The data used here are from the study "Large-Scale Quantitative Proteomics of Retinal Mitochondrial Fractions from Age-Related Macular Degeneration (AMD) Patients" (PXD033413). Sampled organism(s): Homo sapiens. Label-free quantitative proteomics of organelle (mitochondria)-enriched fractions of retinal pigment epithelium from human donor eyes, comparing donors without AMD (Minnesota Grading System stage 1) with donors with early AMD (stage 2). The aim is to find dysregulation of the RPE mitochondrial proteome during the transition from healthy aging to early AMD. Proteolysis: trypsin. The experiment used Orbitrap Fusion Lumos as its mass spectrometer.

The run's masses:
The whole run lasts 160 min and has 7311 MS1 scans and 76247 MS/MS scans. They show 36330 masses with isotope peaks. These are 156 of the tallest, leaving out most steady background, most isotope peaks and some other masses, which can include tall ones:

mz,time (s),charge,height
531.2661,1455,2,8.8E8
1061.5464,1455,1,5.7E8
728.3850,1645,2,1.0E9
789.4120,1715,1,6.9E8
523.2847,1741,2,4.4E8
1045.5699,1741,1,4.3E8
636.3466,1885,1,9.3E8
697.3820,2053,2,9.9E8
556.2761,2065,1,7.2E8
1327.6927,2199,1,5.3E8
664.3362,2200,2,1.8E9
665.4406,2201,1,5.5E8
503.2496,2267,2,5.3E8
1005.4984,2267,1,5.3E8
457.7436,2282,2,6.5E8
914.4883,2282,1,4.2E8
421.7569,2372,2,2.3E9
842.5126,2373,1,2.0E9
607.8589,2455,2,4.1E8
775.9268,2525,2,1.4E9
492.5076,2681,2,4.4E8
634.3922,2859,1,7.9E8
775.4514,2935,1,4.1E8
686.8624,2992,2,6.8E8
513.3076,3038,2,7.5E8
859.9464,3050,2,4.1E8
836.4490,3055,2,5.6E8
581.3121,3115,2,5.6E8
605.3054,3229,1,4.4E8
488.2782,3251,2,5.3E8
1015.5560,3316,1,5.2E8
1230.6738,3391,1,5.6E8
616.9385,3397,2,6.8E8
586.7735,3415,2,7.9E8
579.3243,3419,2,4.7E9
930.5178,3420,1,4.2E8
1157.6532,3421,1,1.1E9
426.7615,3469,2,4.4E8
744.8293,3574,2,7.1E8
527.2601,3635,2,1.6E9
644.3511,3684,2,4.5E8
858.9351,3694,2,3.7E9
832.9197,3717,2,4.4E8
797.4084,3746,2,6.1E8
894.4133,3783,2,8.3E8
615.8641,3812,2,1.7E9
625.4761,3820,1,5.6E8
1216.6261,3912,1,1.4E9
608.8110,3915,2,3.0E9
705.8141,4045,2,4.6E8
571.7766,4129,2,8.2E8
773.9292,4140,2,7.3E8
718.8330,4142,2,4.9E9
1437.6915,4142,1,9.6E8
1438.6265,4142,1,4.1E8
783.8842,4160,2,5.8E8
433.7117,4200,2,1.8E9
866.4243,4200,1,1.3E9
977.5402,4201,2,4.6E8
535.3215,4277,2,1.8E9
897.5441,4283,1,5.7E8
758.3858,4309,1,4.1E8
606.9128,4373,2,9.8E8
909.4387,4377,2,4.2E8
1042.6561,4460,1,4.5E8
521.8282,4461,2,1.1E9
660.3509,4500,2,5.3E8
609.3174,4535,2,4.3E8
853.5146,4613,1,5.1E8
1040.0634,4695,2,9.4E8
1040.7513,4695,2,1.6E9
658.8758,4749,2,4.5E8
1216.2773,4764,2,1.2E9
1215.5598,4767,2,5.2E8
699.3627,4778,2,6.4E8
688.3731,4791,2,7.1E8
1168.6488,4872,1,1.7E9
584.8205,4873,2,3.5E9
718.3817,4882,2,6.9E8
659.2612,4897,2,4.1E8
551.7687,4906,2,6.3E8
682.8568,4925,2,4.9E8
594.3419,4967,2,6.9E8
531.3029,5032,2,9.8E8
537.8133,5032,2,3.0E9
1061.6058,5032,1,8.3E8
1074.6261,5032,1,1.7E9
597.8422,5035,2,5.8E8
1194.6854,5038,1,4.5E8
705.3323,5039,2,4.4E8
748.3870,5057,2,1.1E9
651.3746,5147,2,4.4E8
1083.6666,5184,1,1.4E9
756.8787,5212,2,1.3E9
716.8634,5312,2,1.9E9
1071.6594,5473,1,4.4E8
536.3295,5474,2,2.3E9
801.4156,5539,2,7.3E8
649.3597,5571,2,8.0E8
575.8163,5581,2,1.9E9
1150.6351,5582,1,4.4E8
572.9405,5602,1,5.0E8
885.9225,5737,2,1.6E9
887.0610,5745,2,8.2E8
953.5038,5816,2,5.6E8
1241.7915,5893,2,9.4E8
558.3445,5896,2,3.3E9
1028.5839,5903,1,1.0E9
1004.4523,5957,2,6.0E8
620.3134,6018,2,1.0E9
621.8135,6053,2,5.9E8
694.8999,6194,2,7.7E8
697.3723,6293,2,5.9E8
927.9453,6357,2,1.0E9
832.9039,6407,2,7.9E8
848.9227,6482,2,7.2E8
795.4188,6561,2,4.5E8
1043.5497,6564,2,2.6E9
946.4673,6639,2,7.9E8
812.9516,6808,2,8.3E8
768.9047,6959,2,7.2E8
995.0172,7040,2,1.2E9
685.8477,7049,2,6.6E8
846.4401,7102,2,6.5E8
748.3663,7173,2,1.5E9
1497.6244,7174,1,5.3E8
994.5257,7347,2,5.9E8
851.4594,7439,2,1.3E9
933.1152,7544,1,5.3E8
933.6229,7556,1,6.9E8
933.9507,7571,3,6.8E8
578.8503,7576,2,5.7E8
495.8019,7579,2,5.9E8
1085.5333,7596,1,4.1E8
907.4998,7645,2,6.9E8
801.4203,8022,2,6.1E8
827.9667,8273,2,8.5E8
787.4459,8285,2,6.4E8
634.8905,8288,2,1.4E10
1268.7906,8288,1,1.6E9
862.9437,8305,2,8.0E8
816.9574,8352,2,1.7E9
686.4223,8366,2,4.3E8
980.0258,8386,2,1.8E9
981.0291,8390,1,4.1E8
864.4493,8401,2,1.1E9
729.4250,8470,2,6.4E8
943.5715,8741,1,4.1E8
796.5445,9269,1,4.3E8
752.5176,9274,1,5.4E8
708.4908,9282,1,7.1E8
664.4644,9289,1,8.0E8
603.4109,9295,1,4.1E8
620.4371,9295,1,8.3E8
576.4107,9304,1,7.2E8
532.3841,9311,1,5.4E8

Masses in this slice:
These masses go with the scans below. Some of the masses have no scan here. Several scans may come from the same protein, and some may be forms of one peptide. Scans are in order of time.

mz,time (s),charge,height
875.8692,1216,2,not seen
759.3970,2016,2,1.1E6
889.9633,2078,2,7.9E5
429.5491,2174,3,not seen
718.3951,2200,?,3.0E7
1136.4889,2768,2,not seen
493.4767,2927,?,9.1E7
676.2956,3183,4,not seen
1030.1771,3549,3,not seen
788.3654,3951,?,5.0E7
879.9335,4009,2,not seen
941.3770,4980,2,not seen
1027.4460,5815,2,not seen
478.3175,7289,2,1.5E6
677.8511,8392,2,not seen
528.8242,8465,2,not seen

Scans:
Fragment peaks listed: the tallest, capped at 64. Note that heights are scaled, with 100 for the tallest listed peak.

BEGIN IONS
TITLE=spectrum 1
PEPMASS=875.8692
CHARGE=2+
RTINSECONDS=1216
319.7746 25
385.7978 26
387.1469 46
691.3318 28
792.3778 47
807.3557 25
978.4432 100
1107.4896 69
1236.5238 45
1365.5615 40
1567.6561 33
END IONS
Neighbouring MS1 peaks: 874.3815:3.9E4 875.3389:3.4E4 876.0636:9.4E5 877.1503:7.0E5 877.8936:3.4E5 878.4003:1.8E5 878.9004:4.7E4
Candidates, best first:
1) PSSDQEEGETSAQTER	0.90
From: E3 ubiquitin-protein ligase AMFR (AMFR, Q9UKV5)
Fragment assignments: 691.3318 -> y6 | 792.3778 -> y7 | 978.4432 -> y9 | 1107.4896 -> y10 | 1236.5238 -> y11 | 387.1469 -> b4

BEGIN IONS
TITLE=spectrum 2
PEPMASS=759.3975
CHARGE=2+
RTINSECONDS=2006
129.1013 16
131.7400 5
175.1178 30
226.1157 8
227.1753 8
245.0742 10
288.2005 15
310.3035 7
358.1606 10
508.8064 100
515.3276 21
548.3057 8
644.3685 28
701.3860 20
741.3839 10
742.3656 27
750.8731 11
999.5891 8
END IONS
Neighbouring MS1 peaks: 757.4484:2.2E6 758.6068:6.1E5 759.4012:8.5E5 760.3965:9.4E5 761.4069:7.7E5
Candidates, best first:
1) NC(cam)MIKNLEVQLR	0.90
From: Intraflagellar transport protein 81 homolog (IFT81, Q8WYA0)
Fragment assignments: 175.1178 -> y1 | 288.2005 -> y2 | 515.3276 -> y4 | 644.3685 -> y5 | 999.5891 -> y8

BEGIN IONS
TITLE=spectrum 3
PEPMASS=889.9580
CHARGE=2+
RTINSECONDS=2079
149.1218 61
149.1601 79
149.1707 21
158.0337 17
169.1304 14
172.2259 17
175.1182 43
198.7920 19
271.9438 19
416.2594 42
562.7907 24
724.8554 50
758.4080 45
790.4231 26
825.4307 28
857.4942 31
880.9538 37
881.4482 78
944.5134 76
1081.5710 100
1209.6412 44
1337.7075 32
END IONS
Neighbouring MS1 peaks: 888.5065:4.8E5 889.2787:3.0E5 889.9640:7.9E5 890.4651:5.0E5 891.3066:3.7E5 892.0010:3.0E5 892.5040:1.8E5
Candidates, best first:
1) EALQQQHSVQVDQLR	0.99
From: NF-kappa-B essential modulator (IKBKG, Q9Y6K9)
Fragment assignments: 175.1182 -> y1 | 416.2594 -> y3 | 758.4080 -> y6 | 857.4942 -> y7 | 944.5134 -> y8 | 1081.5710 -> y9 | 1209.6412 -> y10 | 1337.7075 -> y11 | 825.4307 -> y14++ | 724.8554 -> y12-NH3++ | 880.9538 -> prec-H2O++ | 881.4482 -> prec-NH3++

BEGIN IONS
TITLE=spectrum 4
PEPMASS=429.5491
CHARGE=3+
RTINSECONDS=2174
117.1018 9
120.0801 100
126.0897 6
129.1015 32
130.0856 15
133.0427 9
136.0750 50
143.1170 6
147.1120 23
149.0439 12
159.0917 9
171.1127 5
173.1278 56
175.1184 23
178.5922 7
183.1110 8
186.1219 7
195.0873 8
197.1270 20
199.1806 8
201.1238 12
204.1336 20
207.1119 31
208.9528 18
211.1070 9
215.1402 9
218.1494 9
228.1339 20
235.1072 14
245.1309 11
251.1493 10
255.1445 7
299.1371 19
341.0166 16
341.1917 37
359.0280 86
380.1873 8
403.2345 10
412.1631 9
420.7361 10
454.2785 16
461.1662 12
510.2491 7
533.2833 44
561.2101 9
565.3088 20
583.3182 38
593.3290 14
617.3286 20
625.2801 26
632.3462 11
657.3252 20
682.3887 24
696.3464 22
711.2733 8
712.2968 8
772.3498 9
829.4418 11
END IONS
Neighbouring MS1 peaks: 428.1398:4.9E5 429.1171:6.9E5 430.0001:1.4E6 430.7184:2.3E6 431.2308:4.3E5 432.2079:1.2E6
Candidates, best first:
1) VQDDFVEIHGK	0.99
From: Alpha-crystallin A chain (CRYAA, P02489)
Fragment assignments: 147.1120 -> y1 | 204.1336 -> y2 | 341.1917 -> y3 | 454.2785 -> y4 | 583.3182 -> y5 | 682.3887 -> y6 | 228.1339 -> b2 | 129.1015 -> y1-H2O | 130.0856 -> y1-NH3 | 186.1219 -> y2-H2O | 565.3088 -> y5-H2O | 211.1070 -> b2-NH3 | 120.0801 -> imm. F

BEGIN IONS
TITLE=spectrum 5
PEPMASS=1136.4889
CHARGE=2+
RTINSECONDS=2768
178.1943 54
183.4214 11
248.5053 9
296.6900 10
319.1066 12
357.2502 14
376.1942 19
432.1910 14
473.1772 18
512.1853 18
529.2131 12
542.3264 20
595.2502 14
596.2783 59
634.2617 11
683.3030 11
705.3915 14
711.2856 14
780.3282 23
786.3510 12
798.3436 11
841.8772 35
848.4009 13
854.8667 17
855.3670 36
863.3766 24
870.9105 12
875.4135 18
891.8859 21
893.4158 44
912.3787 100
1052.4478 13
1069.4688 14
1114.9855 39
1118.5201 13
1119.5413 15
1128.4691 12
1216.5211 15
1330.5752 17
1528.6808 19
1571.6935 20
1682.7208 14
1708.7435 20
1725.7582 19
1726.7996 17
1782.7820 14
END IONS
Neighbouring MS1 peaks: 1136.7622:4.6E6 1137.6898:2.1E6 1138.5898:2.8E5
Candidates, best first:
1) GGGGNFGPGPGSNFR(cit)GGSDGYGSGR	0.40
From: Heterogeneous nuclear ribonucleoproteins A2/B1 (HNRNPA2B1, P22626), if the peptide is right
Fragment assignments: 376.1942 -> y4 | 596.2783 -> y6 | 912.3787 -> y10 | 1069.4688 -> y11 | 1216.5211 -> y12 | 1330.5752 -> y13 | 1571.6935 -> y16 | 786.3510 -> y16++ | 1725.7582 -> y18 | 863.3766 -> y18++ | 1782.7820 -> y19 | 891.8859 -> y19++ | 798.3436 -> b10 | 855.3670 -> b11 | 1052.4478 -> y11-NH3 | 1708.7435 -> y18-NH3 | 854.8667 -> y18-NH3++ | 473.1772 -> b6-NH3 | 529.2131 -> b7-H2O | 683.3030 -> b9-H2O | 780.3282 -> b10-H2O

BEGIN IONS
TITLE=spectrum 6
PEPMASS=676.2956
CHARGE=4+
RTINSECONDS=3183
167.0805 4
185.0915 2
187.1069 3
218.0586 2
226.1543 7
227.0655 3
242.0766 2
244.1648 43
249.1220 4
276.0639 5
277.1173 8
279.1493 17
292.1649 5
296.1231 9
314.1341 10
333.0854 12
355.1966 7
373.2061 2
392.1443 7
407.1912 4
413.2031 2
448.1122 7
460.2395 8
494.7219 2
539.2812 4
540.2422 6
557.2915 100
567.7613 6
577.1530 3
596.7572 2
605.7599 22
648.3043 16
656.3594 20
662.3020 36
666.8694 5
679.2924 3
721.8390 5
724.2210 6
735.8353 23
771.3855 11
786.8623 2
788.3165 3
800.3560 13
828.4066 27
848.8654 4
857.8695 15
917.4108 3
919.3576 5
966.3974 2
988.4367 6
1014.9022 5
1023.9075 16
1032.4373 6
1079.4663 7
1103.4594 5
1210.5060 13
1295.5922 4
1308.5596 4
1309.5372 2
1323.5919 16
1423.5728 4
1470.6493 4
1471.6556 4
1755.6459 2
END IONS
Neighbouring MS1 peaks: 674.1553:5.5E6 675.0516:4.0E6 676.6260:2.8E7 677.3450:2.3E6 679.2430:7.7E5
Candidates, best first:
1) YKDSAQRDDMIFEDC(cam)GDVPSEPK	0.99
From: Sodium/potassium-transporting ATPase subunit beta-1 (ATP1B1, P05026)
Fragment assignments: 244.1648 -> y2 | 373.2061 -> y3 | 187.1069 -> y3++ | 460.2395 -> y4 | 557.2915 -> y5 | 279.1493 -> y5++ | 656.3594 -> y6 | 771.3855 -> y7 | 828.4066 -> y8 | 988.4367 -> y9 | 494.7219 -> y9++ | 1103.4594 -> y10 | 292.1649 -> b2 | 407.1912 -> b3 | 1079.4663 -> b9 | 540.2422 -> b9++ | 1210.5060 -> b10 | 605.7599 -> b10++ | 1323.5919 -> b11 | 662.3020 -> b11++ | 735.8353 -> b12++ | 800.3560 -> b13++ | 857.8695 -> b14++ | 966.3974 -> b16++ | 1023.9075 -> b17++ | 226.1543 -> y2-H2O | 355.1966 -> y3-H2O | 539.2812 -> y5-H2O | 596.7572 -> b10-H2O++ | 848.8654 -> b14-H2O++ | 1014.9022 -> b17-H2O++ | 1295.5922 -> a11 | 167.0805 -> internal PS-H2O | 185.0915 -> internal PS | 218.0586 -> internal C(cam)G | 249.1220 -> internal FE-CO | 276.0639 -> internal DC(cam) | 277.1173 -> internal FE | 296.1231 -> internal PSE-H2O | 314.1341 -> internal PSE | 333.0854 -> internal DC(cam)G | 392.1443 -> internal FED | 413.2031 -> internal VPSE | 448.1122 -> internal DC(cam)GD

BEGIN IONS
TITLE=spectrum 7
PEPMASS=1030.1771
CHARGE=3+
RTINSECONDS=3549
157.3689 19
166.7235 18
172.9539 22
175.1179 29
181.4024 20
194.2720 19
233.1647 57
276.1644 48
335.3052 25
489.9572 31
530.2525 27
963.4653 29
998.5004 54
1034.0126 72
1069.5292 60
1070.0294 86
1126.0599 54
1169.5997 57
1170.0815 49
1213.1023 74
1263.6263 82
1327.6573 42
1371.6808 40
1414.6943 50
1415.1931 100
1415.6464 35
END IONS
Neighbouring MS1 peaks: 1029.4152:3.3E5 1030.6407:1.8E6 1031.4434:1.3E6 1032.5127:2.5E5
Candidates, best first:
1) FLSSGATSSLAAAGAGATTRPPPAQSPTGSDTR	0.90
From: Anoctamin-8 (ANO8, Q9HCE9)
Fragment assignments: 175.1179 -> y1 | 276.1644 -> y2 | 998.5004 -> y21++ | 1034.0126 -> y22++ | 1069.5292 -> y23++ | 1126.0599 -> y24++ | 1169.5997 -> y25++ | 1213.1023 -> y26++ | 1263.6263 -> y27++ | 1327.6573 -> y29++ | 1414.6943 -> y31++ | 1170.0815 -> b26-NH3++ | 233.1647 -> a2 | 1070.0294 -> y23++ M+1 | 1415.1931 -> y31++ M+1

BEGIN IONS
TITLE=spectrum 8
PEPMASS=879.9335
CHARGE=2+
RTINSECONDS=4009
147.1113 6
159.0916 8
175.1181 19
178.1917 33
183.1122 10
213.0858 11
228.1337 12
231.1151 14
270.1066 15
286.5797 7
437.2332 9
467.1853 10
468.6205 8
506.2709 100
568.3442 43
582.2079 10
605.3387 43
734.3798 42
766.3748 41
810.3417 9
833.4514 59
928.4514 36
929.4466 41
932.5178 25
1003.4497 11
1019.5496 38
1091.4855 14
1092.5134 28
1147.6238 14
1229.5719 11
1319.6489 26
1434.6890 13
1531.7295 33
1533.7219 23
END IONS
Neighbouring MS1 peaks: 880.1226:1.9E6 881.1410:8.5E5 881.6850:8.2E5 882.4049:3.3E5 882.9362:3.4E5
Candidates, best first:
1) INPDGS(fo)QSVVEVPYAR	0.85
From: Protein canopy homolog 2 (CNPY2, Q9Y2B0)
Fragment assignments: 175.1181 -> y1 | 506.2709 -> y4 | 605.3387 -> y5 | 734.3798 -> y6 | 833.4514 -> y7 | 932.5178 -> y8 | 1019.5496 -> y9 | 1147.6238 -> y10 | 1319.6489 -> y12 | 1434.6890 -> y13 | 1531.7295 -> y14 | 766.3748 -> y14++ | 228.1337 -> b2 | 213.0858 -> internal PD | 270.1066 -> internal PDG

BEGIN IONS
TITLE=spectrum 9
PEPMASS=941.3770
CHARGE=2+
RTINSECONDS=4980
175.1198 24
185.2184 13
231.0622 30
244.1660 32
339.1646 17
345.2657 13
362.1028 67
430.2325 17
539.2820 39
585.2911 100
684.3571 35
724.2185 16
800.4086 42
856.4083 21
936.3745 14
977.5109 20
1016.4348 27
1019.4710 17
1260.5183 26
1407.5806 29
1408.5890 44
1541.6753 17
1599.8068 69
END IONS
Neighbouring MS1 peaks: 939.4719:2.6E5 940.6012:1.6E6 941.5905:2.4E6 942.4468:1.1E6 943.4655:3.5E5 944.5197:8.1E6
Candidates, best first:
1) DDMIFEDC(cam)GDVPS(fo)EPK	0.85
From: Sodium/potassium-transporting ATPase subunit beta-1 (ATP1B1, P05026)
Fragment assignments: 244.1660 -> y2 | 585.2911 -> y5 | 684.3571 -> y6 | 856.4083 -> y8 | 1016.4348 -> y9 | 1260.5183 -> y11 | 1407.5806 -> y12 | 231.0622 -> b2 | 362.1028 -> b3 | 1408.5890 -> y12 M+1

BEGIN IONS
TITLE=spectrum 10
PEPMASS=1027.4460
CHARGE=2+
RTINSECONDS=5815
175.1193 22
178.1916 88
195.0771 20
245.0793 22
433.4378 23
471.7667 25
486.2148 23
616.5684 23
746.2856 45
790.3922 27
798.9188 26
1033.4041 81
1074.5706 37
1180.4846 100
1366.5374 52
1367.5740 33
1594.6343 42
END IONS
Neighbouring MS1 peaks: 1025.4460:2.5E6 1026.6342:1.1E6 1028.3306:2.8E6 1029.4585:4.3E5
Candidates, best first:
1) LAQFNNWFTWC(cam)HNC(cam)R	0.90
From: GATOR2 complex protein MIOS (MIOS, Q9NXC5)
Fragment assignments: 175.1193 -> y1 | 746.2856 -> y5 | 1033.4041 -> y7 | 1180.4846 -> y8 | 1366.5374 -> y9 | 1594.6343 -> y11

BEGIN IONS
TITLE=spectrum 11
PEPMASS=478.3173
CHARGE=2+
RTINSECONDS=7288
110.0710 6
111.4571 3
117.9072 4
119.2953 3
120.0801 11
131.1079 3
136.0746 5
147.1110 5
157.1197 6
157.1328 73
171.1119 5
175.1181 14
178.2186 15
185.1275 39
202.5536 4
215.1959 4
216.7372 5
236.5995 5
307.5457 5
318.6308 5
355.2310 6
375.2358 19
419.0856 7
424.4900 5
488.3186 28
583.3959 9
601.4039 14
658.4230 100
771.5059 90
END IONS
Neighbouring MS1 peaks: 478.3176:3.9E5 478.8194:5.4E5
Candidates, best first:
1) ALLGLLSLR	0.99
From: Anoctamin-8 (ANO8, Q9HCE9)
Fragment assignments: 175.1181 -> y1 | 375.2358 -> y3 | 488.3186 -> y4 | 601.4039 -> y5 | 658.4230 -> y6 | 771.5059 -> y7 | 185.1275 -> b2 | 355.2310 -> b4 | 583.3959 -> y5-H2O | 157.1328 -> a2 | 171.1119 -> internal LG

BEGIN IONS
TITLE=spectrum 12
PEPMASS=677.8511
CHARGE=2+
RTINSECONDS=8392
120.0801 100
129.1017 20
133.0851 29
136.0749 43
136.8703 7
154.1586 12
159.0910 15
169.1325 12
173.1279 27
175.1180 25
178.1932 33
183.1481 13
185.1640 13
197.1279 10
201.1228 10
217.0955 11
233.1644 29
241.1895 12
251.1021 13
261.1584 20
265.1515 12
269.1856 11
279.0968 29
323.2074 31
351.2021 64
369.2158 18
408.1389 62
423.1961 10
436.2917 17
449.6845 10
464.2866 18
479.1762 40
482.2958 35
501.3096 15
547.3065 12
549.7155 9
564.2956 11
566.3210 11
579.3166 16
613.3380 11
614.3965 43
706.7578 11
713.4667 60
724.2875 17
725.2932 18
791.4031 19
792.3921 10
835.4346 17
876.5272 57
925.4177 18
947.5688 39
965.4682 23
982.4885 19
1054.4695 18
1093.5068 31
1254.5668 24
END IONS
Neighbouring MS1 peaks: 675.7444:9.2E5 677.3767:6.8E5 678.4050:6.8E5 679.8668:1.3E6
Candidates, best first:
1) (fo)-SYEAYVLNIVR	0.60
2) S(fo)YEAYVLNIVR	0.25
The site of the modification is ambiguous.
From: Sodium/potassium-transporting ATPase subunit beta-1 (ATP1B1, P05026)
Fragment assignments (top candidate): 175.1180 -> y1 | 501.3096 -> y4 | 614.3965 -> y5 | 713.4667 -> y6 | 876.5272 -> y7 | 947.5688 -> y8 | 279.0968 -> b2 | 408.1389 -> b3 | 479.1762 -> b4 | 251.1021 -> a2 | 136.0749 -> imm. Y

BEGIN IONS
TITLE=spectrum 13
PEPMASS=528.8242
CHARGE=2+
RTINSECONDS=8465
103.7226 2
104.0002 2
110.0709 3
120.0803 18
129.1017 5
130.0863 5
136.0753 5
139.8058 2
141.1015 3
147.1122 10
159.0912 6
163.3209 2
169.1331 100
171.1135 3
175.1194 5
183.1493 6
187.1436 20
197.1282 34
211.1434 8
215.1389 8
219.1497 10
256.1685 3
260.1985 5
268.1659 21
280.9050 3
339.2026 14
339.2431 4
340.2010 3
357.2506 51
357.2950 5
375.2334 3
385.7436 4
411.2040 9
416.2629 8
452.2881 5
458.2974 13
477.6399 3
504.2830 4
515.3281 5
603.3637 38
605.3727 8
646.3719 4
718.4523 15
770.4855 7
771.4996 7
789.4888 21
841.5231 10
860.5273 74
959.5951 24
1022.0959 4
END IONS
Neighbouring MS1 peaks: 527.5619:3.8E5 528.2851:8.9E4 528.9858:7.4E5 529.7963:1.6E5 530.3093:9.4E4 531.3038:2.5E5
Candidates, best first:
1) PVAALFTPLK	0.99
From: Protein transport protein Sec23A (SEC23A, Q15436)
Fragment assignments: 147.1122 -> y1 | 260.1985 -> y2 | 357.2506 -> y3 | 458.2974 -> y4 | 605.3727 -> y5 | 718.4523 -> y6 | 789.4888 -> y7 | 860.5273 -> y8 | 959.5951 -> y9 | 197.1282 -> b2 | 268.1659 -> b3 | 339.2026 -> b4 | 452.2881 -> b5 | 129.1017 -> y1-H2O | 130.0863 -> y1-NH3 | 169.1331 -> a2 | 171.1135 -> internal VA | 183.1493 -> internal PL-CO | 211.1434 -> internal PL | 256.1685 -> internal AAL | 120.0803 -> imm. F

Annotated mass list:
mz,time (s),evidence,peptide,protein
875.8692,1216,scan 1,PSSDQEEGETSAQTER,AMFR
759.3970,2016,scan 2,NC(cam)MIKNLEVQLR,IFT81
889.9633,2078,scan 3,EALQQQHSVQVDQLR,IKBKG
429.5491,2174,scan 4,VQDDFVEIHGK,CRYAA
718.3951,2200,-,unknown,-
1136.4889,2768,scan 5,GGGGNFGPGPGSNFR(cit)GGSDGYGSGR (only a guess),"HNRNPA2B1, if the peptide is right"
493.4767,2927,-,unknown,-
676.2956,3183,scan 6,YKDSAQRDDMIFEDC(cam)GDVPSEPK,ATP1B1
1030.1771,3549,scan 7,FLSSGATSSLAAAGAGATTRPPPAQSPTGSDTR,ANO8
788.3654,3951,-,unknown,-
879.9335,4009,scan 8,INPDGS(fo)QSVVEVPYAR,CNPY2
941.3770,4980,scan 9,DDMIFEDC(cam)GDVPS(fo)EPK,ATP1B1
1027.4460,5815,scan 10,LAQFNNWFTWC(cam)HNC(cam)R,MIOS
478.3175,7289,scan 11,ALLGLLSLR,ANO8
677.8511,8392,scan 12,(fo)-SYEAYVLNIVR (site uncertain),ATP1B1
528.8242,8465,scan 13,PVAALFTPLK,SEC23A

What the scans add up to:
- Scans 6, 9 and 12: 3 peptides of Sodium/potassium-transporting ATPase subunit beta-1 (ATP1B1, P05026). These scans cover residues 97-107 and 112-134 of its 303 residues.
- Scans 7 and 11: 2 peptides of Anoctamin-8 (ANO8, Q9HCE9). These scans cover residues 511-519 and 988-1020 of its 1232 residues.